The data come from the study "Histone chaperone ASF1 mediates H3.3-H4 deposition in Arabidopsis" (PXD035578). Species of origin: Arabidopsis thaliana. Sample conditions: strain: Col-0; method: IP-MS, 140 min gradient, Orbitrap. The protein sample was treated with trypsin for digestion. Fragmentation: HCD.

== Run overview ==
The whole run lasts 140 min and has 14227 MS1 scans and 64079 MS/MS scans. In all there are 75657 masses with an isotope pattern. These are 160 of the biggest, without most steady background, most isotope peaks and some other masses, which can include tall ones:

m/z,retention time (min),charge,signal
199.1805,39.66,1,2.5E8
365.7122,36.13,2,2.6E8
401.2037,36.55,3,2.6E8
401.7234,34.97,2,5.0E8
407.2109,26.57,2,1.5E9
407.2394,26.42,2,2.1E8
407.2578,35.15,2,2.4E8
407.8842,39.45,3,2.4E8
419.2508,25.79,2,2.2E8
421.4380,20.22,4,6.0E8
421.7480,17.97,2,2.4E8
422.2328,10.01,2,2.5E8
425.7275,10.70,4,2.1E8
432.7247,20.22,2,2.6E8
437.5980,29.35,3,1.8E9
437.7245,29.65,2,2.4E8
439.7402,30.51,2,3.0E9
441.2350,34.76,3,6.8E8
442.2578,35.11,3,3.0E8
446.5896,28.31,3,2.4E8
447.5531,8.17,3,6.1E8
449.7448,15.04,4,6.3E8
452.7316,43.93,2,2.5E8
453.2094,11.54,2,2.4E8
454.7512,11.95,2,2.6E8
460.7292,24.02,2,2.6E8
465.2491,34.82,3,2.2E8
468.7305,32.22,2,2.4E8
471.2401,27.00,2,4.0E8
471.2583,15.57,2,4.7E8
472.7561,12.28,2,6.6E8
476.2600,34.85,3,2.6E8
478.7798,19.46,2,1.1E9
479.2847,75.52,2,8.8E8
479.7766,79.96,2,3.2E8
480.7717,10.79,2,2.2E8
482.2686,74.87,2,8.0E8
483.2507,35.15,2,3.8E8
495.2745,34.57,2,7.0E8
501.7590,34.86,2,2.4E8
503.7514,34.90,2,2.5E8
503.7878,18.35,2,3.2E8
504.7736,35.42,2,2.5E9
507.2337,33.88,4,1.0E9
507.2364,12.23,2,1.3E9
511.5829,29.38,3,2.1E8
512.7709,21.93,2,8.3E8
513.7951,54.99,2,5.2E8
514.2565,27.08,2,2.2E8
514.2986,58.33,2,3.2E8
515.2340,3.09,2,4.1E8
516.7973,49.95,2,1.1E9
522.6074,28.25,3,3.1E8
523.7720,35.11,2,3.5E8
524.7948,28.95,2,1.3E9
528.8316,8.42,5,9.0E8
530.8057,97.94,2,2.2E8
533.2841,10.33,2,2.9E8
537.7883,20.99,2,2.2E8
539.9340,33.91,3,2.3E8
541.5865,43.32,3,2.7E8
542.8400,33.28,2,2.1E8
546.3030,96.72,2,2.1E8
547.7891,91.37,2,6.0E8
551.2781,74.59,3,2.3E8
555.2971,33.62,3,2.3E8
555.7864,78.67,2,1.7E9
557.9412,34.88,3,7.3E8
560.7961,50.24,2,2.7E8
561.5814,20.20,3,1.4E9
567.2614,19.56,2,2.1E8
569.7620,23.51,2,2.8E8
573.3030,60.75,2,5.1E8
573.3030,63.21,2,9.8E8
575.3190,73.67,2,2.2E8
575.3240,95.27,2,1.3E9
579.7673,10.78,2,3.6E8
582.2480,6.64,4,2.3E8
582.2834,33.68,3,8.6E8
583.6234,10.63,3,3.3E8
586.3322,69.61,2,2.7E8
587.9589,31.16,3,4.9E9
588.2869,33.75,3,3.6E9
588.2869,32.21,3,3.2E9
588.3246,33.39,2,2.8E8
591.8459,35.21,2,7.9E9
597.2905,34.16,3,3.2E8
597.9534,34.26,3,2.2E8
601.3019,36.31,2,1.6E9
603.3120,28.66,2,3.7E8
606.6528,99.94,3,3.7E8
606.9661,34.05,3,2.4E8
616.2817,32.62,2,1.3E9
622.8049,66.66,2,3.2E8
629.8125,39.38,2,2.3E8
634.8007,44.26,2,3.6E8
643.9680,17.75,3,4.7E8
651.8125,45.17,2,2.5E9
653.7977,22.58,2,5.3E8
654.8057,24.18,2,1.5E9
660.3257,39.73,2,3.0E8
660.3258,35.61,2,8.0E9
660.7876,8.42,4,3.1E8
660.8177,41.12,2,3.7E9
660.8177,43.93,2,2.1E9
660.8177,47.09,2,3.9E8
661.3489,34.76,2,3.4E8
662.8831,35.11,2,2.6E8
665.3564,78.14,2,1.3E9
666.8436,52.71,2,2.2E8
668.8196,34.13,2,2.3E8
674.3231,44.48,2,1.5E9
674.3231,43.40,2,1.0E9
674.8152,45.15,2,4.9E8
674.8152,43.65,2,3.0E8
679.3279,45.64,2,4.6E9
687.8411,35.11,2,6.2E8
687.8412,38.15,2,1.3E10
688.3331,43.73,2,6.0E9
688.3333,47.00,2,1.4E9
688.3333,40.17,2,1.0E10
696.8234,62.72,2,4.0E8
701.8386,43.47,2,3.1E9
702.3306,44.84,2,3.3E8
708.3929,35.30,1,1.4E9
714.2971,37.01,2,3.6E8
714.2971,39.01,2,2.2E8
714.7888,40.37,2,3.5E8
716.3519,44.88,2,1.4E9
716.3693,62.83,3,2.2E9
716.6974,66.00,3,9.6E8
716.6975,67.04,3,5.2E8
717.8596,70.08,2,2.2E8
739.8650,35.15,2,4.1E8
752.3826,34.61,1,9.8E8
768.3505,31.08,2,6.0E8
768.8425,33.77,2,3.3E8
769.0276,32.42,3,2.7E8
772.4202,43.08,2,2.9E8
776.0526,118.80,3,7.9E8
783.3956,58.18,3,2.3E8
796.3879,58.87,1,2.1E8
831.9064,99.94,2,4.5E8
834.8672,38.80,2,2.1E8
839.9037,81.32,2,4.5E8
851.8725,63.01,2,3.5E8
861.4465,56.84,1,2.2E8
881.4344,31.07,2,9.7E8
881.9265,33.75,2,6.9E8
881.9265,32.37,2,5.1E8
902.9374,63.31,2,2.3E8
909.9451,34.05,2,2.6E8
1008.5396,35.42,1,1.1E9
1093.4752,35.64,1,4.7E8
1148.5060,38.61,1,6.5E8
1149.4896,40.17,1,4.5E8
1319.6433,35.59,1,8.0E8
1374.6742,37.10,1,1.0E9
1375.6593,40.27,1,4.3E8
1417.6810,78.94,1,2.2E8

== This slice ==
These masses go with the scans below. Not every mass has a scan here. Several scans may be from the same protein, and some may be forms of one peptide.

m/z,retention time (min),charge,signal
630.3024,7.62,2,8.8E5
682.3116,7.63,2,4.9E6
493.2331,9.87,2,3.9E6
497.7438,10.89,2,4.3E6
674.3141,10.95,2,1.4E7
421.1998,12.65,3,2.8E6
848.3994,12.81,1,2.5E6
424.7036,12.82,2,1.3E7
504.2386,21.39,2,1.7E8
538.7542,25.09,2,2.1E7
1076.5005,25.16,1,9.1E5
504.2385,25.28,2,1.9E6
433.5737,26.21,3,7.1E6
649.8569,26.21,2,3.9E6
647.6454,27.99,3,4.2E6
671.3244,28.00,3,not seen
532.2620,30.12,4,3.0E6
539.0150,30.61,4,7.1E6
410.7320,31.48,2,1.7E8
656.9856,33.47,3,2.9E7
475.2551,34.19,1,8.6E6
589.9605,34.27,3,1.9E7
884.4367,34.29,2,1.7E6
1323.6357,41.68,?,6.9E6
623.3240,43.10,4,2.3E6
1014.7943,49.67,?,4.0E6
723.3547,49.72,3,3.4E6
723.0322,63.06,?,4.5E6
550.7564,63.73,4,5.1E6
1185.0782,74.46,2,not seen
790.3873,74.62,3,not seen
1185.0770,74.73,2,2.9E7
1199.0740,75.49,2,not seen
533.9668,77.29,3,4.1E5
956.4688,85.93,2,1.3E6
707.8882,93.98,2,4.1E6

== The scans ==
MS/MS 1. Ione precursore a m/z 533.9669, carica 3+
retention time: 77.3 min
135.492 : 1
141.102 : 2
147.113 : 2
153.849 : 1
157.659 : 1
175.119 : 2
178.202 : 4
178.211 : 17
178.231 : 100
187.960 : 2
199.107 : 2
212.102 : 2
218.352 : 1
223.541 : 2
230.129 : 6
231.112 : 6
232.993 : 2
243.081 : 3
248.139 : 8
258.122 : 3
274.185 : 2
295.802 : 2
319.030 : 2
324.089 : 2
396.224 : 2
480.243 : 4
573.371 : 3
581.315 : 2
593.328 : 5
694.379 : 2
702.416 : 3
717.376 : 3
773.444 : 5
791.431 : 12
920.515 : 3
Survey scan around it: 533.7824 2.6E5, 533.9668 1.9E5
Assigned peaks: y1+ (175.119), y2+ (274.185), y5+ (573.371), y6+ (702.416), y7+ (773.444), y8+ (920.515), b6+ (581.315)
Top candidate: GKSPPNVFAEVTVVR
Confidence in the match: good
Protein: Ubinuclein-1 (UBN1, Q8RX78)

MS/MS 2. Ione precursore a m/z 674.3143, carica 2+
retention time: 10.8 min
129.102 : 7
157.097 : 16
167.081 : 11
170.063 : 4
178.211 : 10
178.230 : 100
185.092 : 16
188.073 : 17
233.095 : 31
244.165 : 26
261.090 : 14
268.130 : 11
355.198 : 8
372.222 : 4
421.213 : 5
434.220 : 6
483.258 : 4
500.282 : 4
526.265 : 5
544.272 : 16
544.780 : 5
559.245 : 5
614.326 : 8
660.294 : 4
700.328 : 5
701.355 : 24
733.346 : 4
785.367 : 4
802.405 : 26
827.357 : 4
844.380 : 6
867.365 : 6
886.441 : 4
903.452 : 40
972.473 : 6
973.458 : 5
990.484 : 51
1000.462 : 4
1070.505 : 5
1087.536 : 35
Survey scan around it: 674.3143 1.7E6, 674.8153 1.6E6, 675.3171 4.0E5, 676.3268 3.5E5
Assigned peaks: y2+ (244.165), y3+ (372.222), y4+ (500.282), y5+ (614.326), y6+ (701.355), y7+ (802.405), y8+ (903.452), y9+ (990.484), y10+ (1087.536), y10++ (544.272), b2+ (261.090), y1-H2O+ (129.102), y3-NH3+ (355.198), y4-NH3+ (483.258), y9-H2O+ (972.473), y9-NH3+ (973.458), y10-NH3+ (1070.505), a2+ (233.095), internal PS-CO (157.097), internal PS-H2O (167.081), internal PS (185.092)
Top candidate: MEPSTTSNQQPK
Confidence in the match: firm
Protein: Ubinuclein-1 (UBN1, Q8RX78)

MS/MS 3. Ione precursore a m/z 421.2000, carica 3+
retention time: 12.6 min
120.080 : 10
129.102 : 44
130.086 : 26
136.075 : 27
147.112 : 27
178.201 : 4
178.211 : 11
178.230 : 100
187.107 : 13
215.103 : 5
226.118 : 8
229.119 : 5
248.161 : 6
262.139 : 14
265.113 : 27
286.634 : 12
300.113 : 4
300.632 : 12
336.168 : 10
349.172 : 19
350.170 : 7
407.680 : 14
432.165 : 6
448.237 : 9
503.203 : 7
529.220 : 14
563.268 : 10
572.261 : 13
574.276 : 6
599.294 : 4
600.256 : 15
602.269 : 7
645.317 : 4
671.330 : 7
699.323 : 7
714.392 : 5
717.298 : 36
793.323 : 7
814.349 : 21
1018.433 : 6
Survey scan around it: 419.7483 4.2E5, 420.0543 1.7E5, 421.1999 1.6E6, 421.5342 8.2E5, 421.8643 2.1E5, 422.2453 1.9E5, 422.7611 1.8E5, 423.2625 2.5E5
Assigned peaks: y1+ (147.112), y2+ (262.139), y3+ (349.172), y4+ (448.237), y5+ (563.268), b4+ (529.220), b4++ (265.113), b5+ (600.256), b5++ (300.632), b6+ (699.323), b6++ (350.170), b7+ (814.349), b7++ (407.680), y1-H2O+ (129.102), y1-NH3+ (130.086), a5+ (572.261), a6+ (671.330), internal C(cam)RD (432.165), internal C(cam)RDA (503.203)
Top candidate: PC(cam)RDAVDVSDK
Confidence in the match: firm
Protein: Ubinuclein-1 (UBN1, Q8RX78)

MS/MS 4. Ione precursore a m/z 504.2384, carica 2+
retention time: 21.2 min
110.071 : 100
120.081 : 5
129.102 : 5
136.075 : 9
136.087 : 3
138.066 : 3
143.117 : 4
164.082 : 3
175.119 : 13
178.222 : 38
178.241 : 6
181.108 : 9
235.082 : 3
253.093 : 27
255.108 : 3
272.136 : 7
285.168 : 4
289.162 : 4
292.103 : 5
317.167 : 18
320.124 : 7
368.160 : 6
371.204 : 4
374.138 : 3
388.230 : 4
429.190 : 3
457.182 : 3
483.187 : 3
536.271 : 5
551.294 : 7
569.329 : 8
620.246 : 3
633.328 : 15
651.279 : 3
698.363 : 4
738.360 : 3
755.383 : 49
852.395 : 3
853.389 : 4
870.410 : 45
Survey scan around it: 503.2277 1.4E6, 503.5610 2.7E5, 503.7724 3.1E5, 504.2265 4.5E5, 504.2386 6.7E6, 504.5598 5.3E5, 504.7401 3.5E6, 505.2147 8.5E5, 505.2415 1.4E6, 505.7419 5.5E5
Assigned peaks: y1+ (175.119), y2+ (289.162), y3+ (388.230), y4+ (551.294), y5+ (698.363), y6+ (755.383), y7+ (870.410), b2+ (253.093), b4+ (457.182), b5+ (620.246), y2-NH3+ (272.136), y3-NH3+ (371.204), y6-NH3+ (738.360), y7-H2O+ (852.395), y7-NH3+ (853.389), b2-H2O+ (235.082), b3-H2O+ (292.103), a4+ (429.190), internal DGF (320.124), internal GFY (368.160), internal DGFY (483.187), imm. H (110.071), imm. F (120.081), imm. Y (136.075)
Top candidate: HDGFYVNR
Confidence in the match: firm
Protein: Ubinuclein-1 (UBN1, Q8RX78)

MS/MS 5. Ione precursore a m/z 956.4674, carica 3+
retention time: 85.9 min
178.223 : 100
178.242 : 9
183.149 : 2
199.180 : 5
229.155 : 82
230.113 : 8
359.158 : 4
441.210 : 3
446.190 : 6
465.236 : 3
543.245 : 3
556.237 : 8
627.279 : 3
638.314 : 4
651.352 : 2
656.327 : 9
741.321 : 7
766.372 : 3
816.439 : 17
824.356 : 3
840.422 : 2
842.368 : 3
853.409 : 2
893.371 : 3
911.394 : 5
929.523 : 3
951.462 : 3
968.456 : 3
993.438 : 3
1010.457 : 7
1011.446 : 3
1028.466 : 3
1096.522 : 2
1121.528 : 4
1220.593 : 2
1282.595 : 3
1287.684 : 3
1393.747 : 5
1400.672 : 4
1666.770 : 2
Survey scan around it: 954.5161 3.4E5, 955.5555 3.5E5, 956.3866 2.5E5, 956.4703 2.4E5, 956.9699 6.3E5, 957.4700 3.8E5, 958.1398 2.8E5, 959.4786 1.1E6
Assigned peaks: b2+ (230.113), b3+ (359.158), b4+ (446.190), b5+ (543.245), b6+ (656.327), b8+ (840.422), b10+ (968.456), b11+ (1096.522), b13+ (1282.595), b6-H2O+ (638.314), b17-NH3+ (1666.770)
Top candidate: TQESPLPSGAQDANTSVPLDDVKHSDR isolated at M+3
Confidence in the match: good
Protein: Ubinuclein-1 (UBN1, Q8RX78)

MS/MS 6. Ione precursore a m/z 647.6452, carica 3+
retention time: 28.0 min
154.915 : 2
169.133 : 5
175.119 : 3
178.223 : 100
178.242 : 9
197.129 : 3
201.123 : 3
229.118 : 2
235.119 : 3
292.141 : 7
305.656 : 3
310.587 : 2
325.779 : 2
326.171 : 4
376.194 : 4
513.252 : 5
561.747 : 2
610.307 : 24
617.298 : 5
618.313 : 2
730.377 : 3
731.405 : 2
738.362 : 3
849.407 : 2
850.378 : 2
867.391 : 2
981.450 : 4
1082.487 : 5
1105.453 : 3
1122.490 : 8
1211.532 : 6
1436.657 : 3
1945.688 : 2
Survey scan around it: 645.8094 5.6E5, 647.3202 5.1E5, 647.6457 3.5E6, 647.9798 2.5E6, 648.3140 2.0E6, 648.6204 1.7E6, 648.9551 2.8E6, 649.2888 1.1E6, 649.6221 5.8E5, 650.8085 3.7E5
Assigned peaks: y1+ (175.119), y3+ (376.194), y4+ (513.252), y5+ (610.307), y5++ (305.656), y6+ (738.362), y7+ (867.391), y8+ (981.450), y9+ (1082.487), y10+ (1211.532), b3+ (292.141), b6+ (617.298), b7+ (730.377), y7-H2O+ (849.407), y7-NH3+ (850.378), y12-NH3+ (1436.657), internal PVE (326.171)
Top candidate: PGHPVEIETNEQPHSNR
Confidence in the match: firm
Protein: Ubinuclein-1 (UBN1, Q8RX78)

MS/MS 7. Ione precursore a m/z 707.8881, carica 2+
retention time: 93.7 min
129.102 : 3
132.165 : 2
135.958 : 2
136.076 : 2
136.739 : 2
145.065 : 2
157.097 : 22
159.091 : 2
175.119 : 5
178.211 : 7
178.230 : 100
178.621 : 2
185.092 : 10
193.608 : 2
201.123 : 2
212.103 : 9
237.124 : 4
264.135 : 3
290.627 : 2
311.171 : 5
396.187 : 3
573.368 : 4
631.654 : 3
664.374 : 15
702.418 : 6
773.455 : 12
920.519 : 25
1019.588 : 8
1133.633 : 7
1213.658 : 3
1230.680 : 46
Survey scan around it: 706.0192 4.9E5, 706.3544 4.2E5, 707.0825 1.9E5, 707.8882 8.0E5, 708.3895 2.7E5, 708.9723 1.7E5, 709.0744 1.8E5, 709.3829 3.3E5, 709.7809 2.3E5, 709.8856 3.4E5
Compared with scan 1, the neutral mass is about 185.12 Da lighter. The peaks in common include scan 1's y1+, y5+, y6+, y7+ and y8+.
Assigned peaks: y1+ (175.119), y5+ (573.368), y6+ (702.418), y7+ (773.455), y8+ (920.519), y9+ (1019.588), y10+ (1133.633), y11+ (1230.680), y12++ (664.374), b2+ (185.092), b4+ (396.187), y11-NH3+ (1213.658), b3-H2O+ (264.135), a2+ (157.097), internal VT (201.123), internal PN (212.103), internal PNV (311.171)
Top candidate: SPPNVFAEVTVVR
Confidence in the match: firm
Protein: Ubinuclein-1 (UBN1, Q8RX78)

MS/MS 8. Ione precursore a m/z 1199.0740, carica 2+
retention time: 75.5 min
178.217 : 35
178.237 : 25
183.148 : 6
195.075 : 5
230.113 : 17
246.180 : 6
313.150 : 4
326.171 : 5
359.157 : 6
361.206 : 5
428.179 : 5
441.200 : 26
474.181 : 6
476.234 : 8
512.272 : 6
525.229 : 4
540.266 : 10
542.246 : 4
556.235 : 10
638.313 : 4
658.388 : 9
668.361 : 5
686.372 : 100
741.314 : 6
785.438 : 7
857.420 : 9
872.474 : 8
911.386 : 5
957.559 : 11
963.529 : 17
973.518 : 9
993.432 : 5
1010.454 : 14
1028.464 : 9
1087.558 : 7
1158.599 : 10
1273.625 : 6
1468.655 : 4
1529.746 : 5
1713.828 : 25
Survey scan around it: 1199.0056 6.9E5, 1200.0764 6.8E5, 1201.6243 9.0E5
Assigned peaks: y2+ (246.180), y3+ (361.206), y4+ (476.234), y6+ (686.372), y7+ (785.438), y8+ (872.474), y9+ (973.518), y10+ (1087.558), y11+ (1158.599), y12+ (1273.625), y15+ (1529.746), y17+ (1713.828), y17++ (857.420), b2+ (230.113), b3+ (359.157), b4+ (474.181), y6-H2O+ (668.361), internal PSGA (313.150), internal S(fo)PL (326.171), internal PLDD (441.200), internal PLDDV (540.266), internal PSGAQD (556.235)
Top candidate: TQES(fo)PLPSGAQDANTSVPLDDVK
Confidence in the match: fair
Protein: Ubinuclein-1 (UBN1, Q8RX78), if the peptide is right

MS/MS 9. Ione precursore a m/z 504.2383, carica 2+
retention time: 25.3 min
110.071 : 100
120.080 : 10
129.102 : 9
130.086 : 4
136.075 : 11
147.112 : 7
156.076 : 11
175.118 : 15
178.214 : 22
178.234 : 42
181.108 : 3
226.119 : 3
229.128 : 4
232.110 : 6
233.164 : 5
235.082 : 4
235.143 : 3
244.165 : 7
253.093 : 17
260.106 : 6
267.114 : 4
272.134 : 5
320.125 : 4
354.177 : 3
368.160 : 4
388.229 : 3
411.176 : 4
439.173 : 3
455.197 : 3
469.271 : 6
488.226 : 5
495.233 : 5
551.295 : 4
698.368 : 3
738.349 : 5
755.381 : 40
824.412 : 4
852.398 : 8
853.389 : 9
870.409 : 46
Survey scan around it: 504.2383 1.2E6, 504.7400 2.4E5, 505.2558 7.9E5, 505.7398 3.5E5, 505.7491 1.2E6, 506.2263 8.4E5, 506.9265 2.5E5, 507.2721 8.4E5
Same precursor as scan 4, but 4 min later. Recurring here: that scan's b2+, y1+, y3+, y4+, y5+, y6+ and y7+.
Assigned peaks: y1+ (175.118), y3+ (388.229), y4+ (551.295), y5+ (698.368), y6+ (755.381), y7+ (870.409), b2+ (253.093), y2-NH3+ (272.134), y6-NH3+ (738.349), y7-H2O+ (852.398), y7-NH3+ (853.389), b2-H2O+ (235.082), b4-H2O+ (439.173), p-H2O++ (495.233), internal DGF (320.125), internal GFY (368.160), imm. H (110.071), imm. F (120.080), imm. Y (136.075)
Top candidate: HDGFYVNR
Confidence in the match: firm
Protein: Ubinuclein-1 (UBN1, Q8RX78)

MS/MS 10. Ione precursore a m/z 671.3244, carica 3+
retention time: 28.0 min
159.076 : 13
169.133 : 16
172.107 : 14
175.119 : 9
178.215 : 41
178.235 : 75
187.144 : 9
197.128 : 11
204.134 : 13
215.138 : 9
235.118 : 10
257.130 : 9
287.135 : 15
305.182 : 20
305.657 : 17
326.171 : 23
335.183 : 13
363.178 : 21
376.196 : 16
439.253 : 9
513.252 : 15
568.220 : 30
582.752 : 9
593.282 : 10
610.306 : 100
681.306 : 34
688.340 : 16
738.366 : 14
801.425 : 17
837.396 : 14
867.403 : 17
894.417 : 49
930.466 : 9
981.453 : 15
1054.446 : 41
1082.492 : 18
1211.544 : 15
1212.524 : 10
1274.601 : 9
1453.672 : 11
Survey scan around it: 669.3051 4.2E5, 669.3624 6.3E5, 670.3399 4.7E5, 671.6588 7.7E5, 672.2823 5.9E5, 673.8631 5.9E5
Against scan 6, the neutral mass is about 71.04 Da heavier. The peaks in common include scan 6's y4+, y5+, y5++, y6+, y7+, y8+, y9+ and y10+. Shifted by that mass: scan 6's b3+ to 363.178 (b4+ here), b6+ to 688.340 (b7+ here), b7+ to 801.425 (b8+ here).
Assigned peaks: y1+ (175.119), y3+ (376.196), y4+ (513.252), y4++ (257.130), y5+ (610.306), y5++ (305.657), y6+ (738.366), y7+ (867.403), y8+ (981.453), y9+ (1082.492), y10+ (1211.544), y12+ (1453.672), b4+ (363.178), b7+ (688.340), b8+ (801.425), b9+ (930.466), b12+ (1274.601), y5-NH3+ (593.282), a4+ (335.183), internal PV-CO (169.133), internal PV (197.128), internal HP (235.118), internal PVE (326.171), internal PVEI (439.253)
Top candidate: APGHPVEIETNEQPHSNR
Confidence in the match: firm
Protein: Ubinuclein-1 (UBN1, Q8RX78)

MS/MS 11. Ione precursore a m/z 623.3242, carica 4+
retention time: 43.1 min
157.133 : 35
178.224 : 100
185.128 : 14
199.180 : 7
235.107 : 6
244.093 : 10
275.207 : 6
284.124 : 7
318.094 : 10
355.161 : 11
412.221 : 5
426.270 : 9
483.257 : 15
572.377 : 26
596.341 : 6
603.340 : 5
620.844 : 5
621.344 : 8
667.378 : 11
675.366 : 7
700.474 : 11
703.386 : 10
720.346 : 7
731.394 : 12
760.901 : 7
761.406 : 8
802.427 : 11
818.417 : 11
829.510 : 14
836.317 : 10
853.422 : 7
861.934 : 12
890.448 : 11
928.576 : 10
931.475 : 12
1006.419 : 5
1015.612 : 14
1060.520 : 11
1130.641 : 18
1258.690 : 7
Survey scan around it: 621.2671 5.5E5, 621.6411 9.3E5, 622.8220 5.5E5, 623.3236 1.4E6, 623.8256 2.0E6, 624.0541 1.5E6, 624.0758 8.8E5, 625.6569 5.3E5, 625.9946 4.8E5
Assigned peaks: y2+ (275.207), y5+ (572.377), y6+ (700.474), y7+ (829.510), y8+ (928.576), y9+ (1015.612), y10+ (1130.641), y11+ (1258.690), y12++ (703.386), y13++ (760.901), y14++ (818.417), y15++ (861.934), b2+ (185.128), b6+ (596.341), b7+ (667.378), y11-H2O++ (620.844), y11-NH3++ (621.344), y15-NH3++ (853.422), a2+ (157.133), internal QD (244.093), internal PEG (284.124), internal SDD (318.094), internal PEGA (355.161), internal KPEG (412.221), internal KPSL (426.270), y13++ M+1 (761.406)
Top candidate: AIKPEGATSDDFQDSVEKPSLKK
Confidence in the match: firm
Protein: Ubinuclein-1 (UBN1, Q8RX78)

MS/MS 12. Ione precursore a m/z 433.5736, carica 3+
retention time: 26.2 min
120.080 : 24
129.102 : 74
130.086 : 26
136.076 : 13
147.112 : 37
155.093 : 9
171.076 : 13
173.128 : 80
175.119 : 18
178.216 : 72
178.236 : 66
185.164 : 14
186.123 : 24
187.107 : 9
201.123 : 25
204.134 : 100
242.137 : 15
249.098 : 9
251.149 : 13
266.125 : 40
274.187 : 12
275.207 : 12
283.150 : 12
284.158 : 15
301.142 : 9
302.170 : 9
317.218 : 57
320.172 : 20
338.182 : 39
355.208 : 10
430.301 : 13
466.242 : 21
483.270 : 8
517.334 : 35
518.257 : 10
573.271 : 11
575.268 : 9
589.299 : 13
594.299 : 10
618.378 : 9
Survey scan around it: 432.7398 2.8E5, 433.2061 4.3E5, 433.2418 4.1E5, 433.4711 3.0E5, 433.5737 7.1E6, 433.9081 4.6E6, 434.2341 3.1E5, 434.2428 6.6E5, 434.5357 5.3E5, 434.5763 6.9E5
Assigned peaks: y1+ (147.112), y2+ (204.134), y3+ (317.218), y4+ (430.301), y5+ (517.334), y6+ (618.378), b2+ (201.123), b3+ (338.182), b4+ (466.242), b5+ (594.299), y1-H2O+ (129.102), y1-NH3+ (130.086), y2-H2O+ (186.123), y2-NH3+ (187.107), b3-H2O+ (320.172), a2+ (173.128), internal LH (251.149), internal HQ (266.125), internal TSL-H2O (284.158), internal TSL (302.170)
Top candidate: SLHQQSTSLLGK
Confidence in the match: firm
Protein: Ubinuclein-1 (UBN1, Q8RX78)

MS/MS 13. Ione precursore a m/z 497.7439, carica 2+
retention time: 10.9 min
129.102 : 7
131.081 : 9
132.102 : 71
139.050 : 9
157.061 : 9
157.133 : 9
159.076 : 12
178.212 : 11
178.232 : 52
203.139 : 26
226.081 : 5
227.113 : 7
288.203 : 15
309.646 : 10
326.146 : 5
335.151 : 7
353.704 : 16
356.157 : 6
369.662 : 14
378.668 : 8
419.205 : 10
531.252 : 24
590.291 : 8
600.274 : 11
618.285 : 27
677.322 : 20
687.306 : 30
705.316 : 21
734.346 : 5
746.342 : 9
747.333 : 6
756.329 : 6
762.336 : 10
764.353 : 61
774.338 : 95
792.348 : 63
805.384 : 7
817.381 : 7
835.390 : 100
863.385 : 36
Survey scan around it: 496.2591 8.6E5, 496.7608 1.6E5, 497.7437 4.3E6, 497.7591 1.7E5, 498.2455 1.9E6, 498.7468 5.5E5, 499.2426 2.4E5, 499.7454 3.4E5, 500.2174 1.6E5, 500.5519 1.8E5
Assigned peaks: y1+ (132.102), y2+ (203.139), b5+ (531.252), b6+ (618.285), b6++ (309.646), b7+ (705.316), b8+ (792.348), b9+ (863.385), b2-NH3+ (227.113), b3-NH3+ (356.157), b6-H2O+ (600.274), b7-H2O+ (687.306), b8-H2O+ (774.338), a6+ (590.291), a7+ (677.322), a8+ (764.353), a9+ (835.390), internal TG-CO (131.081), internal TG (159.076)
Top candidate: SRETGSSSAL
Confidence in the match: firm
Protein: Ubinuclein-1 (UBN1, Q8RX78)

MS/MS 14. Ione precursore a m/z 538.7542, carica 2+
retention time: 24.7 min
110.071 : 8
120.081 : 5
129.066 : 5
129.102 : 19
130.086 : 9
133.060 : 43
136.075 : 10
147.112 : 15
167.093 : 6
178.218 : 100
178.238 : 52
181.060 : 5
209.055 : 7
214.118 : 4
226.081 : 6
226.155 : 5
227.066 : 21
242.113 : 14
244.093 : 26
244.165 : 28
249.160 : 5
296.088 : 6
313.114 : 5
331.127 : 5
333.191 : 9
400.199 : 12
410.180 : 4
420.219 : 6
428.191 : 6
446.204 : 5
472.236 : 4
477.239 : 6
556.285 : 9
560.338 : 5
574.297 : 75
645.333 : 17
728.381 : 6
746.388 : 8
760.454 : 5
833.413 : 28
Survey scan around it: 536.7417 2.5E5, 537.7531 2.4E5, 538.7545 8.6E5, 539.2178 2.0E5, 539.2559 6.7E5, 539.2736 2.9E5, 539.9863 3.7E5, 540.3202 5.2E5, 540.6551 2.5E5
Assigned peaks: y1+ (147.112), y2+ (333.191), y3+ (420.219), y4+ (477.239), y5+ (574.297), y6+ (645.333), y7+ (746.388), y8+ (833.413), b2+ (244.093), b3+ (331.127), y1-H2O+ (129.102), y1-NH3+ (130.086), y5-H2O+ (556.285), y9-H2O++ (472.236), b2-H2O+ (226.081), b2-NH3+ (227.066), b3-H2O+ (313.114), internal PGS (242.113), internal PGSW (428.191)
Top candidate: DQSTAPGSWK
Confidence in the match: firm
Protein: Ubinuclein-1 (UBN1, Q8RX78)

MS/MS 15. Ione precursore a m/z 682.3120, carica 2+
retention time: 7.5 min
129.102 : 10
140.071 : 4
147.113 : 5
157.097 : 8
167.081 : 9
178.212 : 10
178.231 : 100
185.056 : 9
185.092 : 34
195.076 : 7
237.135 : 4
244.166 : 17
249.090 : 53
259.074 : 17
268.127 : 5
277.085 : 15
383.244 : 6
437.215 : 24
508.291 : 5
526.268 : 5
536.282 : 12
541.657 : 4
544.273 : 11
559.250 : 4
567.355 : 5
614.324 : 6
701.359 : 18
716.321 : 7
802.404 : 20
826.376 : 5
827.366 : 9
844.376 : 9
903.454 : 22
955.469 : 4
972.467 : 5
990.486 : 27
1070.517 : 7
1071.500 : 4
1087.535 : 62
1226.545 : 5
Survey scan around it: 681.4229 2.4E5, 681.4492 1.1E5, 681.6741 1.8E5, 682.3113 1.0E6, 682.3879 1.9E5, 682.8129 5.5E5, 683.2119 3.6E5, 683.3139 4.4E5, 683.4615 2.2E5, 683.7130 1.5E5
Against scan 2, this peptide measures about 16.00 Da heavier. The peaks in common include scan 2's y2+, y5+, y6+, y7+, y8+, y9+, y10+ and y10++. Moved by the same mass: scan 2's b2+ to 277.085.
Assigned peaks: y1+ (147.113), y2+ (244.166), y5+ (614.324), y6+ (701.359), y7+ (802.404), y8+ (903.454), y9+ (990.486), y10+ (1087.535), y10++ (544.273), b2+ (277.085), y1-H2O+ (129.102), y9-H2O+ (972.467), y10-NH3+ (1070.517), b2-H2O+ (259.074), a2+ (249.090), internal PS-CO (157.097), internal PS-H2O (167.081), internal PS (185.092)
Top candidate: M(ox)EPSTTSNQQPK
Confidence in the match: firm
Protein: Ubinuclein-1 (UBN1, Q8RX78)

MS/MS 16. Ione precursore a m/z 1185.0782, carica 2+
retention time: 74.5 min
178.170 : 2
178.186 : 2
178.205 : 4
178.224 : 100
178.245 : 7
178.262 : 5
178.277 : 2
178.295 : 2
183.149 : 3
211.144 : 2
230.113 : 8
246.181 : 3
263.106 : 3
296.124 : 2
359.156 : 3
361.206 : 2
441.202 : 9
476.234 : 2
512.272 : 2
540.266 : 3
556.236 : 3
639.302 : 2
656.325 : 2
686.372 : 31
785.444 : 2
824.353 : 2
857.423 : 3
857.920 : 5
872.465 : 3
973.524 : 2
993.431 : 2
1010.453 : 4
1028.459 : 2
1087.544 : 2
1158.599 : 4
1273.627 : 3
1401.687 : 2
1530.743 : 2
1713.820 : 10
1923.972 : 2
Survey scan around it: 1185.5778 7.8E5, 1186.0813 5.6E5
Assigned peaks: y2+ (246.181), y3+ (361.206), y4+ (476.234), y6+ (686.372), y7+ (785.444), y8+ (872.465), y9+ (973.524), y11+ (1158.599), y12+ (1273.627), y13+ (1401.687), y17+ (1713.820), y17++ (857.423), y19+ (1923.972), b2+ (230.113), b3+ (359.156), b6+ (656.325), b6-NH3+ (639.302), internal PLDDV (540.266), internal PSGAQD (556.236), y17++ M+1 (857.920)
Top candidate: TQESPLPSGAQDANTSVPLDDVK
Confidence in the match: firm
Protein: Ubinuclein-1 (UBN1, Q8RX78)

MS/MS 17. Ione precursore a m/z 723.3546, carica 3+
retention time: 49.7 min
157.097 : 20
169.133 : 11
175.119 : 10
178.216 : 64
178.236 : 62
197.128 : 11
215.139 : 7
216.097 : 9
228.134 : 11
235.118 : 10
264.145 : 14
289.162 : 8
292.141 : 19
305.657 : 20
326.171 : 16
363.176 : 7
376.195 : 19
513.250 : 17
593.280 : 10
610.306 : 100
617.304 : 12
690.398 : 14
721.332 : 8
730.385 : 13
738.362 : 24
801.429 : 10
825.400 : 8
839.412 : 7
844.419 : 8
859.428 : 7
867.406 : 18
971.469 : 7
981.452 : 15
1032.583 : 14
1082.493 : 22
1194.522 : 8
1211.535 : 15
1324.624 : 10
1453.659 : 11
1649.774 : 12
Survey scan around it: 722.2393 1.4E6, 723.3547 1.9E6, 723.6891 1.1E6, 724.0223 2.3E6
Against scan 10, this peptide measures about 156.09 Da heavier. Shared peaks include scan 10's y5+, y5++, y6+, y7+, y8+, y9+, y10+ and y12+. Moved by the same mass: scan 10's b7+ to 844.419 (b8+ here).
Assigned peaks: y1+ (175.119), y2+ (289.162), y3+ (376.195), y4+ (513.250), y5+ (610.306), y5++ (305.657), y6+ (738.362), y7+ (867.406), y8+ (981.452), y9+ (1082.493), y10+ (1211.535), y11+ (1324.624), y12+ (1453.659), y14+ (1649.774), y14++ (825.400), b1+ (157.097), b2+ (228.134), b8+ (844.419), y5-NH3+ (593.280), y6-NH3+ (721.332), y10-NH3+ (1194.522), internal PV-CO (169.133), internal PV (197.128), internal TN (216.097), internal HP (235.118), internal PGH (292.141), internal PVE (326.171), internal QPH (363.176), internal PGHPVE (617.304)
Top candidate: (carb)-IAPGHPVEIETNEQPHSNR
Confidence in the match: good
Protein: Ubinuclein-1 (UBN1, Q8RX78)

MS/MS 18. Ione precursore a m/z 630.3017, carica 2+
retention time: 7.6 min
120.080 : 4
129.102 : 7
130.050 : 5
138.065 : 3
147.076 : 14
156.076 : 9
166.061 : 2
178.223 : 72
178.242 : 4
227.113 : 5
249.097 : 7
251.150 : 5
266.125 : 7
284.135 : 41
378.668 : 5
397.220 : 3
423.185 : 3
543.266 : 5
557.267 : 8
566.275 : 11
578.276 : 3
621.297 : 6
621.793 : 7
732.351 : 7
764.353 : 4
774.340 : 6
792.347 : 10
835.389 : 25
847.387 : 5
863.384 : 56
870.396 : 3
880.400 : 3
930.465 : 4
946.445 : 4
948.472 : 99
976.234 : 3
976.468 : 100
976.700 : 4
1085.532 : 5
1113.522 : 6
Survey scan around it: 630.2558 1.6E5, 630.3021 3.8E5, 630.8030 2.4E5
Relative to scan 13, this peptide measures about 265.12 Da heavier. Shared peaks include scan 13's b8+ and b9+. Shifted by that mass: scan 13's y1+ to 397.220 (y3+ here).
Assigned peaks: y1+ (147.076), y2+ (284.135), y3+ (397.220), b8+ (792.347), b9+ (863.384), b10+ (976.468), b11+ (1113.522), b11++ (557.267), y1-NH3+ (130.050), y2-H2O+ (266.125), y9-NH3+ (870.396), y11-NH3++ (578.276), b2-NH3+ (227.113), b8-H2O+ (774.340), a8+ (764.353), a9+ (835.389), a10+ (948.472), a11+ (1085.532), p-H2O++ (621.297), p-NH3++ (621.793), internal LH (251.150)
Top candidate: SRETGSSSALHQ
Confidence in the match: fair
Protein: Ubinuclein-1 (UBN1, Q8RX78), if the peptide is right

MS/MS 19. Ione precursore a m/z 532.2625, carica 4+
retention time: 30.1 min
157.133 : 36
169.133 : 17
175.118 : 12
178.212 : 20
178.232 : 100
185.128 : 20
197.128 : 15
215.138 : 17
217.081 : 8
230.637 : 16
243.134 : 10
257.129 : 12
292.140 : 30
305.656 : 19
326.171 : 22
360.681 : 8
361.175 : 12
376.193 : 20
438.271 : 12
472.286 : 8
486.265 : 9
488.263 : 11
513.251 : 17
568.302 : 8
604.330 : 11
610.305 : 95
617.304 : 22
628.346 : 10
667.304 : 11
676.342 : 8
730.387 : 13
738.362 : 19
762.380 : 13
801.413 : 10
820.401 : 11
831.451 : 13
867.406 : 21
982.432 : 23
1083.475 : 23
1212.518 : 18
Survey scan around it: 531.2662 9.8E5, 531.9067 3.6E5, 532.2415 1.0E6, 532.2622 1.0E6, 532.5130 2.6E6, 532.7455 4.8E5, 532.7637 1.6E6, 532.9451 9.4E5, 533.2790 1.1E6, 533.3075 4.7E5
Against scan 17, the neutral mass is about 42.02 Da lighter. The peaks in common include scan 17's y1+, y3+, y4+, y5+, y5++, y6+ and y7+.
Assigned peaks: y1+ (175.118), y3+ (376.193), y4+ (513.251), y4++ (257.129), y5+ (610.305), y5++ (305.656), y6+ (738.362), y7+ (867.406), y8+ (982.432), y9+ (1083.475), y10+ (1212.518), b2+ (185.128), y6-H2O++ (360.681), y6-NH3++ (361.175), a2+ (157.133), internal PV-CO (169.133), internal PV (197.128), internal EI-CO (215.138), internal TN(deam) (217.081), internal EI (243.134), internal PGH (292.140), internal PVE (326.171), internal PGHPV (488.263), internal PGHPVE (617.304)
Top candidate: IAPGHPVEIETN(deam)EQPHSNR
Confidence in the match: firm
Protein: Ubinuclein-1 (UBN1, Q8RX78)

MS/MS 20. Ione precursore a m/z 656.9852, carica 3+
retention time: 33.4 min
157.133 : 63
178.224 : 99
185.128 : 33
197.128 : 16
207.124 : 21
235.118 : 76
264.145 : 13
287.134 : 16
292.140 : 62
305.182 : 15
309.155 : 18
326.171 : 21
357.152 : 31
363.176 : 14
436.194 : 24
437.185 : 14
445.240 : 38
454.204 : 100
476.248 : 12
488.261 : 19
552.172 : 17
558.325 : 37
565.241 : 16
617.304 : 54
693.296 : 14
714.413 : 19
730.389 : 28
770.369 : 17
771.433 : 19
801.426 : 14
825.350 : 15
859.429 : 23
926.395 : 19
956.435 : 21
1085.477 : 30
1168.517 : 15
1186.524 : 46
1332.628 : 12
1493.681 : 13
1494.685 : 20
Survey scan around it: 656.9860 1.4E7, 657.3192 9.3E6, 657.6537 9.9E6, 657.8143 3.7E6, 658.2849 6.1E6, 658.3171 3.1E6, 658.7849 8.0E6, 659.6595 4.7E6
Against scan 19, this peptide measures about 157.09 Da lighter. The peaks in common include that scan's b2+. Moved by the same mass: that scan's y8+ to 825.350 (y7+ here), y9+ to 926.395 (y8+ here).
Assigned peaks: y3+ (357.152), y4+ (454.204), y7+ (825.350), y8+ (926.395), y10+ (1168.517), y13+ (1493.681), b2+ (185.128), b8+ (801.426), y4-H2O+ (436.194), y5-NH3+ (565.241), y6-H2O+ (693.296), a2+ (157.133), internal PGH (292.140), internal PVE (326.171), internal QPH (363.176), internal PGHPV (488.261), internal PGHPVE (617.304), y13+ M+1 (1494.685)
Top candidate: IAPGHPVEIETNEQPHSN
Confidence in the match: good
Protein: Ubinuclein-1 (UBN1, Q8RX78)

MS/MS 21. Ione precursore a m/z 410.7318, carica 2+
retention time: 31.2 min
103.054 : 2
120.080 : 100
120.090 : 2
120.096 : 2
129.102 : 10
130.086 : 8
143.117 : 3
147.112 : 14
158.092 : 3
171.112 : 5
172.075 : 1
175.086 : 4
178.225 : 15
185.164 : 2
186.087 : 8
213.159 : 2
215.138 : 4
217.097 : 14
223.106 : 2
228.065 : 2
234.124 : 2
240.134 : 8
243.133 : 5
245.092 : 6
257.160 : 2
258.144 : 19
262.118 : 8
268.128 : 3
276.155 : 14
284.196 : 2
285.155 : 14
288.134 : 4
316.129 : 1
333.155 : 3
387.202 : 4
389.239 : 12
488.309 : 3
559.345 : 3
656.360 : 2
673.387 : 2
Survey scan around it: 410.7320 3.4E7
Assigned peaks: y1+ (147.112), y2+ (276.155), y3+ (389.239), y4+ (488.309), y5+ (559.345), y6+ (673.387), b2+ (262.118), b3+ (333.155), y1-H2O+ (129.102), y1-NH3+ (130.086), y2-H2O+ (258.144), y6-NH3+ (656.360), b2-NH3+ (245.092), b3-NH3+ (316.129), a2+ (234.124), internal AV-CO (143.117), internal NA-CO (158.092), internal AV (171.112), internal VI-CO (185.164), internal NA (186.087), internal VI (213.159), internal IE-CO (215.138), internal IE (243.133), internal AVI (284.196), internal NAV (285.155), imm. F (120.080)
Top candidate: FNAVIEK
Confidence in the match: firm
Protein: Ubinuclein-1 (UBN1, Q8RX78)

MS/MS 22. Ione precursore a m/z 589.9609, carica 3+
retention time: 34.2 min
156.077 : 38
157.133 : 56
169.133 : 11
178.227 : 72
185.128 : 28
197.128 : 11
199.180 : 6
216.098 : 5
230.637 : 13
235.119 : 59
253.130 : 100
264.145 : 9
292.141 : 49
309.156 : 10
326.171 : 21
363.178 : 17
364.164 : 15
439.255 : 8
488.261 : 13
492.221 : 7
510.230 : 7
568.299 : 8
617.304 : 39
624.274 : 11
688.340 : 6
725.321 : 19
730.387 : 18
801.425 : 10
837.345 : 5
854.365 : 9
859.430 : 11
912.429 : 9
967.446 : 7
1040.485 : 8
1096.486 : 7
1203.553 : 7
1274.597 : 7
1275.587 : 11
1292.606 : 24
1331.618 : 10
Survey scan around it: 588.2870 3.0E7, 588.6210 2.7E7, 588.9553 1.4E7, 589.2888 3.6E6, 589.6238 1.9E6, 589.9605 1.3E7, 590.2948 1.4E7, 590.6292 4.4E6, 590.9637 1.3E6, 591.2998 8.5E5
Relative to scan 20, this peptide measures about 201.07 Da lighter. Recurring here: scan 20's b2+ and b8+. Moved by the same mass: that scan's y3+ to 156.077 (y1+ here), y4+ to 253.130 (y2+ here), y7+ to 624.274 (y5+ here), y8+ to 725.321 (y6+ here), y10+ to 967.446 (y8+ here).
Assigned peaks: y1+ (156.077), y2+ (253.130), y4+ (510.230), y5+ (624.274), y6+ (725.321), y7+ (854.365), y8+ (967.446), y9+ (1096.486), y11+ (1292.606), b2+ (185.128), b8+ (801.425), y2-H2O+ (235.119), y3-H2O+ (363.178), y3-NH3+ (364.164), y4-H2O+ (492.221), y11-H2O+ (1274.597), y11-NH3+ (1275.587), a2+ (157.133), internal PV-CO (169.133), internal PV (197.128), internal TN (216.098), internal PGH (292.141), internal PVE (326.171), internal PVEI (439.255), internal PGHPV (488.261), internal PVEIE (568.299), internal PGHPVE (617.304)
Top candidate: IAPGHPVEIETNEQPH
Confidence in the match: firm
Protein: Ubinuclein-1 (UBN1, Q8RX78)

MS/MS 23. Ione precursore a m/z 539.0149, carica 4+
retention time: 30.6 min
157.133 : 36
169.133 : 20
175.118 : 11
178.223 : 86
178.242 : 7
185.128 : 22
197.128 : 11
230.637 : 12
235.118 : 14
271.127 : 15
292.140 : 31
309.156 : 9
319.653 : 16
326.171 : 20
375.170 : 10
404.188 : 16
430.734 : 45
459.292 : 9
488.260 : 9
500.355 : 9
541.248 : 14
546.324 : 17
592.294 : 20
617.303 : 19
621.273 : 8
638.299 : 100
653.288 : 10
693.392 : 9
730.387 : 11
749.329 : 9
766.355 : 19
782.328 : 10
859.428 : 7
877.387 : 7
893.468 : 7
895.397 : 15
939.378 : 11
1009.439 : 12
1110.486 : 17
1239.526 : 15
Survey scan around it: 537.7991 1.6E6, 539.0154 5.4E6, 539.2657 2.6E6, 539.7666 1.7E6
Against scan 19, the neutral mass is about 27.01 Da heavier. Recurring here: scan 19's b2+ and y1+. Moved by the same mass: that scan's y8+ to 1009.439, y9+ to 1110.486, y10+ to 1239.526.
Assigned peaks: y1+ (175.118), y3+ (404.188), y4+ (541.248), y4++ (271.127), y5+ (638.299), y5++ (319.653), y6+ (766.355), y7+ (895.397), y8+ (1009.439), y9+ (1110.486), y10+ (1239.526), b2+ (185.128), y5-NH3+ (621.273), y6-NH3+ (749.329), y6-NH3++ (375.170), y7-H2O+ (877.387), a2+ (157.133), internal PV-CO (169.133), internal PV (197.128), internal HP (235.118), internal PGH (292.140), internal PVE (326.171), internal PGHPV (488.260), internal PGHPVE (617.303)
Top candidate: IAPGHPVEIETNEQPHS(fo)NR
Confidence in the match: good
Protein: Ubinuclein-1 (UBN1, Q8RX78)

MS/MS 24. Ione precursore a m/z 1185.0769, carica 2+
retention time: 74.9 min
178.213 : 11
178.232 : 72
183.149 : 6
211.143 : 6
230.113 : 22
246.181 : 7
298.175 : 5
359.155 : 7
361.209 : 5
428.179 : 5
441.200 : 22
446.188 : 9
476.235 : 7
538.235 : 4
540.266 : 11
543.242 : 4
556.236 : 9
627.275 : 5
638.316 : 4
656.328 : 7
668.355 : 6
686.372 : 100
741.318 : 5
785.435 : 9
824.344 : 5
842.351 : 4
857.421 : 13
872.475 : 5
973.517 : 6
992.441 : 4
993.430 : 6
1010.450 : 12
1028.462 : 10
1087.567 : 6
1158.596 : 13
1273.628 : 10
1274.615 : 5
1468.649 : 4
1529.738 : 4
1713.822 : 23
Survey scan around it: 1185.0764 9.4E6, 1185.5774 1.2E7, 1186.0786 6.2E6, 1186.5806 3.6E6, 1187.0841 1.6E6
Same precursor as scan 16 and at about the same time. Recurring here: that scan's y6+, y7+, y8+, y9+, y11+, y12+, y17+ and y17++.
Assigned peaks: y2+ (246.181), y3+ (361.209), y4+ (476.235), y6+ (686.372), y7+ (785.435), y8+ (872.475), y9+ (973.517), y10+ (1087.567), y11+ (1158.596), y12+ (1273.628), y15+ (1529.738), y17+ (1713.822), y17++ (857.421), b2+ (230.113), b3+ (359.155), b4+ (446.188), b5+ (543.242), b6+ (656.328), y6-H2O+ (668.355), b4-H2O+ (428.179), b6-H2O+ (638.316), internal PL-CO (183.149), internal PL (211.143), internal SPL (298.175), internal PLDD (441.200), internal PLDDV (540.266), internal PSGAQD (556.236)
Top candidate: TQESPLPSGAQDANTSVPLDDVK
Confidence in the match: firm
Protein: Ubinuclein-1 (UBN1, Q8RX78)

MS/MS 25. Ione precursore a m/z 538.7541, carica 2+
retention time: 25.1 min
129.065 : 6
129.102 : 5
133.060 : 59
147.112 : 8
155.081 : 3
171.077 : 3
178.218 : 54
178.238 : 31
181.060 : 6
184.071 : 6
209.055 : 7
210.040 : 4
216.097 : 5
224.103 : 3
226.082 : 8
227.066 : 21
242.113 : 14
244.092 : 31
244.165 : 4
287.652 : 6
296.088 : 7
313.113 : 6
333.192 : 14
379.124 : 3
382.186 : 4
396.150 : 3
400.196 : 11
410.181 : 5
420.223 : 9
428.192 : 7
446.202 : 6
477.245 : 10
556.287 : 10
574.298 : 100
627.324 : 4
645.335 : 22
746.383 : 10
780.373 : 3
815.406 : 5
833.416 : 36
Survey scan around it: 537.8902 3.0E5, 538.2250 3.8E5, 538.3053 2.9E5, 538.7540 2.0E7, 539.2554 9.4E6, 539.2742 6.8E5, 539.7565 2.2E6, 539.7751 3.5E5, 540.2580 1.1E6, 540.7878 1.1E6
The same precursor as scan 14 and at about the same time. Shared peaks include that scan's y1+, y2+, y3+, y4+, y5+, y6+, y7+ and y8+.
Assigned peaks: y1+ (147.112), y2+ (333.192), y3+ (420.223), y4+ (477.245), y5+ (574.298), y5++ (287.652), y6+ (645.335), y7+ (746.383), y8+ (833.416), b2+ (244.092), y1-H2O+ (129.102), y5-H2O+ (556.287), y6-H2O+ (627.324), y8-H2O+ (815.406), b2-H2O+ (226.082), b2-NH3+ (227.066), b3-H2O+ (313.113), a2+ (216.097), internal PG (155.081), internal PGS-H2O (224.103), internal PGS (242.113), internal PGSW (428.192)
Top candidate: DQSTAPGSWK
Confidence in the match: firm
Protein: Ubinuclein-1 (UBN1, Q8RX78)

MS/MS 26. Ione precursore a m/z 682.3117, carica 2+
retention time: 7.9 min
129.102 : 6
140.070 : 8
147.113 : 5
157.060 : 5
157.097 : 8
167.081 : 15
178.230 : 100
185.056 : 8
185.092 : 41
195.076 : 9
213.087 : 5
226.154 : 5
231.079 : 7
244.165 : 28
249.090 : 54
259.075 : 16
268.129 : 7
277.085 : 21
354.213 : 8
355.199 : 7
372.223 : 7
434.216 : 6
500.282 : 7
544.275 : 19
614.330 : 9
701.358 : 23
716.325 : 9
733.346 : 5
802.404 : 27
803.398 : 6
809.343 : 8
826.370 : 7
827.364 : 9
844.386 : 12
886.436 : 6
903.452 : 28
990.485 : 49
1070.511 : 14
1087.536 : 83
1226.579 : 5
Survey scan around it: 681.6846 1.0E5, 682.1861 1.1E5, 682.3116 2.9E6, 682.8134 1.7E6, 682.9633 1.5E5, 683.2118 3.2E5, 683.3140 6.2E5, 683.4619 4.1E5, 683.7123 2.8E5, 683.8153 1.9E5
The same precursor as scan 15 and at about the same time. Shared peaks include that scan's y2+, y5+, y6+, y7+, y8+, y9+, y10+ and y10++.
Assigned peaks: y1+ (147.113), y2+ (244.165), y3+ (372.223), y4+ (500.282), y5+ (614.330), y6+ (701.358), y7+ (802.404), y8+ (903.452), y9+ (990.485), y10+ (1087.536), y10++ (544.275), b2+ (277.085), y1-H2O+ (129.102), y2-H2O+ (226.154), y3-H2O+ (354.213), y3-NH3+ (355.199), y10-NH3+ (1070.511), b2-CH4SO+ (213.087), b2-H2O+ (259.075), a2+ (249.090), internal PS-CO (157.097), internal PS-H2O (167.081), internal PS (185.092)
Top candidate: M(ox)EPSTTSNQQPK
Confidence in the match: firm
Protein: Ubinuclein-1 (UBN1, Q8RX78)

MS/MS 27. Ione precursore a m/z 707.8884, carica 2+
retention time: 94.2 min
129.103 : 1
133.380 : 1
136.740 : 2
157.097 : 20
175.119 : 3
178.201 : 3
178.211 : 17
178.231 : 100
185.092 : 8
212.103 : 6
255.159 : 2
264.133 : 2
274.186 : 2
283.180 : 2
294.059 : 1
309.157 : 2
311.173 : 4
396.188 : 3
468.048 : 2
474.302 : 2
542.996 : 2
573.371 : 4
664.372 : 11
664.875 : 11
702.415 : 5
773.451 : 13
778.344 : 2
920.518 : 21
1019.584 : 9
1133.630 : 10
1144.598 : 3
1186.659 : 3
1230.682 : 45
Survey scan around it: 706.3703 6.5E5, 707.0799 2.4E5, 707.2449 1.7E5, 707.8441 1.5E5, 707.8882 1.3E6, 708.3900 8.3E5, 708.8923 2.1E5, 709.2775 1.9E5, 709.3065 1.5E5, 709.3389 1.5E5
The same precursor as scan 7 and at about the same time. The peaks in common include that scan's y5+, y6+, y7+, y8+, y9+, y10+, y11+ and y12++.
Assigned peaks: y1+ (175.119), y2+ (274.186), y4+ (474.302), y5+ (573.371), y6+ (702.415), y7+ (773.451), y8+ (920.518), y9+ (1019.584), y10+ (1133.630), y11+ (1230.682), y12++ (664.372), b2+ (185.092), b4+ (396.188), b3-H2O+ (264.133), a2+ (157.097), internal PN (212.103), internal PPN (309.157), internal PNV (311.173), y12++ M+1 (664.875)
Top candidate: SPPNVFAEVTVVR
Confidence in the match: firm
Protein: Ubinuclein-1 (UBN1, Q8RX78)

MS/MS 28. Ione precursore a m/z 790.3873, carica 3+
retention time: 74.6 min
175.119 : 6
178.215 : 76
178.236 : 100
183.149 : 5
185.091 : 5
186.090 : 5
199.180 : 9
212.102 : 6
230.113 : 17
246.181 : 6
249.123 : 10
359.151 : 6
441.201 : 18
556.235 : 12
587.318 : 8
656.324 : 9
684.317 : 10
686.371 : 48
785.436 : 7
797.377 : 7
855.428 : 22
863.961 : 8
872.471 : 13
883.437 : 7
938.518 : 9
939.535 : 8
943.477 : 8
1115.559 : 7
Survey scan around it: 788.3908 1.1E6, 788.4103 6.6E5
The same neutral mass as scan 24, at another charge and at about the same time. The peaks in common include scan 24's b2+, b3+, b6+, y2+, y6+, y7+ and y8+.
Assigned peaks: y2+ (246.181), y6+ (686.371), y7+ (785.436), y8+ (872.471), b2+ (230.113), b3+ (359.151), b6+ (656.324), b2-H2O+ (212.102), internal PLDD (441.201), internal PSGAQD (556.235)
Top candidate: TQESPLPSGAQDANTSVPLDDVK
Confidence in the match: good
Protein: Ubinuclein-1 (UBN1, Q8RX78)

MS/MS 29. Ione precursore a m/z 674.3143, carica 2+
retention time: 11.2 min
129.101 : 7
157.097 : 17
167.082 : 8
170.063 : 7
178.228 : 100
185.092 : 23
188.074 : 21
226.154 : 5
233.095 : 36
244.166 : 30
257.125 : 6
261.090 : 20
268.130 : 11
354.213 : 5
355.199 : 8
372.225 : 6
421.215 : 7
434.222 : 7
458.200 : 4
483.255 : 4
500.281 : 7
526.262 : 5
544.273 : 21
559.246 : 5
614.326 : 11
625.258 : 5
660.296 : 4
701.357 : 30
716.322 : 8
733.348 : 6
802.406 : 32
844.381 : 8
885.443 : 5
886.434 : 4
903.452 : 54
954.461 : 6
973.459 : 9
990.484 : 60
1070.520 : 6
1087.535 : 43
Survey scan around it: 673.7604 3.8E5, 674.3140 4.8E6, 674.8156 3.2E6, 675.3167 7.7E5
The same precursor as scan 2 and at about the same time. Recurring here: scan 2's y4+, y5+, y6+, y7+, y8+, y9+, y10+ and y10++.
Assigned peaks: y2+ (244.166), y3+ (372.225), y4+ (500.281), y5+ (614.326), y6+ (701.357), y7+ (802.406), y8+ (903.452), y9+ (990.484), y10+ (1087.535), y10++ (544.273), b2+ (261.090), y1-H2O+ (129.101), y2-H2O+ (226.154), y3-H2O+ (354.213), y3-NH3+ (355.199), y4-NH3+ (483.255), y8-H2O+ (885.443), y8-NH3+ (886.434), y9-NH3+ (973.459), y10-NH3+ (1070.520), a2+ (233.095), internal PS-CO (157.097), internal PS-H2O (167.082), internal PS (185.092), internal QQ (257.125), internal SNQQ (458.200)
Top candidate: MEPSTTSNQQPK
Confidence in the match: firm
Protein: Ubinuclein-1 (UBN1, Q8RX78)

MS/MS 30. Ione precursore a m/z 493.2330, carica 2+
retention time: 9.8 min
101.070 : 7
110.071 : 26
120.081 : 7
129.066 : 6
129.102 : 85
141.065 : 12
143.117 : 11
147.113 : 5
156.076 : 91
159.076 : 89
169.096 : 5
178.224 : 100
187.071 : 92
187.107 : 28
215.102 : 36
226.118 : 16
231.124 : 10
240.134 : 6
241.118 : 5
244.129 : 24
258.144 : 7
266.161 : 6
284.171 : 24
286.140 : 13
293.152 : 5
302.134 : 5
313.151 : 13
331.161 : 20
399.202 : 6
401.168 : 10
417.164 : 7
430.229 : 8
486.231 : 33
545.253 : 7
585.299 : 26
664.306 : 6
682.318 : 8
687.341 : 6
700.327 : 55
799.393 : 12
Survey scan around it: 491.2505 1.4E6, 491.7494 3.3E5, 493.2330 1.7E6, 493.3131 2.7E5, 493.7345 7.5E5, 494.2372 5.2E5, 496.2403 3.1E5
Assigned peaks: y1+ (156.076), y2+ (284.171), y3+ (399.202), y4+ (486.231), y5+ (585.299), y5++ (293.152), y6+ (700.327), y7+ (799.393), b2+ (187.071), b3+ (286.140), b4+ (401.168), y2-H2O+ (266.161), y6-H2O+ (682.318), a2+ (159.076), a3+ (258.144), internal VS-H2O (169.096), internal VS (187.107), internal VD (215.102), internal DK (244.129), internal DVS (302.134), internal SDK-H2O (313.151), internal SDK (331.161), internal DVSD (417.164), internal VSDK (430.229), imm. H (110.071)
Top candidate: DAVDVSDKH
Confidence in the match: firm
Protein: Ubinuclein-1 (UBN1, Q8RX78)

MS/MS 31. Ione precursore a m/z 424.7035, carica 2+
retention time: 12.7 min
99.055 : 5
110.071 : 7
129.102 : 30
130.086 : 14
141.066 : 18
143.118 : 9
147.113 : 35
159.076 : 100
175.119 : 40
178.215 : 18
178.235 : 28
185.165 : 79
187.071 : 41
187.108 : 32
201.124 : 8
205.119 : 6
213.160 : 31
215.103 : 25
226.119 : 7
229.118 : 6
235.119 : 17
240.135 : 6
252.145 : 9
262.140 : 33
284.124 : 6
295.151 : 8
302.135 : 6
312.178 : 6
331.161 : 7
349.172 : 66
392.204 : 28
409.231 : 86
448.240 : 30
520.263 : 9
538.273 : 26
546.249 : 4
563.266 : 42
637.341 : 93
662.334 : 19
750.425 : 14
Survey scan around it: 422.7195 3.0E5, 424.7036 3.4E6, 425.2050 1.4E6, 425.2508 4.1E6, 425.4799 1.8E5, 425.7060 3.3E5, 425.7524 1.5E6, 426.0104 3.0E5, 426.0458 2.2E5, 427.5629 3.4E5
Relative to scan 30, this peptide measures about 137.06 Da lighter. The peaks in common include that scan's b2+. Shifted by that mass: that scan's y2+ to 147.113 (y1+ here), y3+ to 262.140 (y2+ here), y4+ to 349.172 (y3+ here), y5+ to 448.240 (y4+ here), y6+ to 563.266 (y5+ here).
Assigned peaks: y1+ (147.113), y2+ (262.140), y3+ (349.172), y4+ (448.240), y5+ (563.266), y6+ (662.334), b2+ (187.071), y1-H2O+ (129.102), y1-NH3+ (130.086), y3-H2O+ (331.161), a2+ (159.076), internal DVS-H2O (284.124), internal DVS (302.135)
Top candidate: DAVDVSDK
Confidence in the match: firm
Protein: Ubinuclein-1 (UBN1, Q8RX78)

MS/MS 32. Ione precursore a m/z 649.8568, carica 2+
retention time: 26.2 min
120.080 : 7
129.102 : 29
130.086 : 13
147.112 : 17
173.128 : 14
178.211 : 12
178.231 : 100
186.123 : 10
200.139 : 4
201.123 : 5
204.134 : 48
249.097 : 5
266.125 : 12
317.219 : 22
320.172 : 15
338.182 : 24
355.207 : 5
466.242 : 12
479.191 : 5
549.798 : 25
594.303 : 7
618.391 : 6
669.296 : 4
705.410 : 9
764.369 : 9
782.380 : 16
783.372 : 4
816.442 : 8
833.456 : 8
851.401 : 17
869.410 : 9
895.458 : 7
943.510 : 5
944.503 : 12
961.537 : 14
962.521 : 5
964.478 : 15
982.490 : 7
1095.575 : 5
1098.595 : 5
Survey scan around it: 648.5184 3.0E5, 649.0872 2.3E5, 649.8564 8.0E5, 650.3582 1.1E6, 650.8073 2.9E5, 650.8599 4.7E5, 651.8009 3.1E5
The same neutral mass as scan 12, at another charge and at about the same time. The peaks in common include that scan's b2+, b3+, b4+, b5+, y1+, y2+, y3+ and y6+.
Assigned peaks: y1+ (147.112), y2+ (204.134), y3+ (317.219), y6+ (618.391), y7+ (705.410), y9+ (961.537), y10+ (1098.595), y10++ (549.798), b2+ (201.123), b3+ (338.182), b4+ (466.242), b5+ (594.303), b7+ (782.380), b8+ (869.410), b9+ (982.490), b10+ (1095.575), y1-H2O+ (129.102), y1-NH3+ (130.086), y2-H2O+ (186.123), y8-NH3+ (816.442), y9-H2O+ (943.510), y9-NH3+ (944.503), b3-H2O+ (320.172), b7-H2O+ (764.369), b8-H2O+ (851.401), b9-H2O+ (964.478), a2+ (173.128), internal HQ (266.125)
Top candidate: SLHQQSTSLLGK
Confidence in the match: firm
Protein: Ubinuclein-1 (UBN1, Q8RX78)

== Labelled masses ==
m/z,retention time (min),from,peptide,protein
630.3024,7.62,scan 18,SRETGSSSALHQ (uncertain),"UBN1, if the peptide is right"
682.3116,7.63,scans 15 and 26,M(ox)EPSTTSNQQPK,UBN1
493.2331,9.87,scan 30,DAVDVSDKH,UBN1
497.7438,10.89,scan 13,SRETGSSSAL,UBN1
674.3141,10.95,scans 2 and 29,MEPSTTSNQQPK,UBN1
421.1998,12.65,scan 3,PC(cam)RDAVDVSDK,UBN1
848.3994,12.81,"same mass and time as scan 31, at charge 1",DAVDVSDK,UBN1
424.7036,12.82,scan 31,DAVDVSDK,UBN1
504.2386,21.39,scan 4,HDGFYVNR,UBN1
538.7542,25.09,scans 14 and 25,DQSTAPGSWK,UBN1
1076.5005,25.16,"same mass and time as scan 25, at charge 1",DQSTAPGSWK,UBN1
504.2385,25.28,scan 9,HDGFYVNR,UBN1
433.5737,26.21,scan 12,SLHQQSTSLLGK,UBN1
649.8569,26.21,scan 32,SLHQQSTSLLGK,UBN1
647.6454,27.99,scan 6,PGHPVEIETNEQPHSNR,UBN1
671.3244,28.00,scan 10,APGHPVEIETNEQPHSNR,UBN1
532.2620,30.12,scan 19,IAPGHPVEIETN(deam)EQPHSNR,UBN1
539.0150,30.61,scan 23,IAPGHPVEIETNEQPHS(fo)NR,UBN1
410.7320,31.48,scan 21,FNAVIEK,UBN1
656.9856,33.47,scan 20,IAPGHPVEIETNEQPHSN,UBN1
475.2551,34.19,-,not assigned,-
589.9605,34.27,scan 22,IAPGHPVEIETNEQPH,UBN1
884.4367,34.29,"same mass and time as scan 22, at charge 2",IAPGHPVEIETNEQPH,UBN1
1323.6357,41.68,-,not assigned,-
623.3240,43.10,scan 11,AIKPEGATSDDFQDSVEKPSLKK,UBN1
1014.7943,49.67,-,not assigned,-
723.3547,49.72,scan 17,(carb)-IAPGHPVEIETNEQPHSNR,UBN1
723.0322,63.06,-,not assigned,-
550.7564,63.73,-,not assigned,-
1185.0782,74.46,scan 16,TQESPLPSGAQDANTSVPLDDVK,UBN1
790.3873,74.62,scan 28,TQESPLPSGAQDANTSVPLDDVK,UBN1
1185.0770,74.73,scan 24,TQESPLPSGAQDANTSVPLDDVK,UBN1
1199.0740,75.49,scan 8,TQES(fo)PLPSGAQDANTSVPLDDVK (uncertain),"UBN1, if the peptide is right"
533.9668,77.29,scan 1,GKSPPNVFAEVTVVR,UBN1
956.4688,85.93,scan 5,TQESPLPSGAQDANTSVPLDDVKHSDR isolated at M+3,UBN1
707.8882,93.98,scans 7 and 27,SPPNVFAEVTVVR,UBN1

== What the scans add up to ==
- Scans 1, 2, 3, 4, 5, 6, 7, 9, 10, 11, 12, 13, 14, 15, 16, 17, 19, 20, 21, 22, 23, 24, 25, 26, 27, 28, 29, 30, 31 and 32: 19 peptides of Ubinuclein-1 (UBN1, Q8RX78). These scans cover residues 78-103, 153-160, 166-177, 187-198, 209-245, 258-267, 275-299 and 459-481 of its 684 residues. Scans 8 and 18 may belong here too.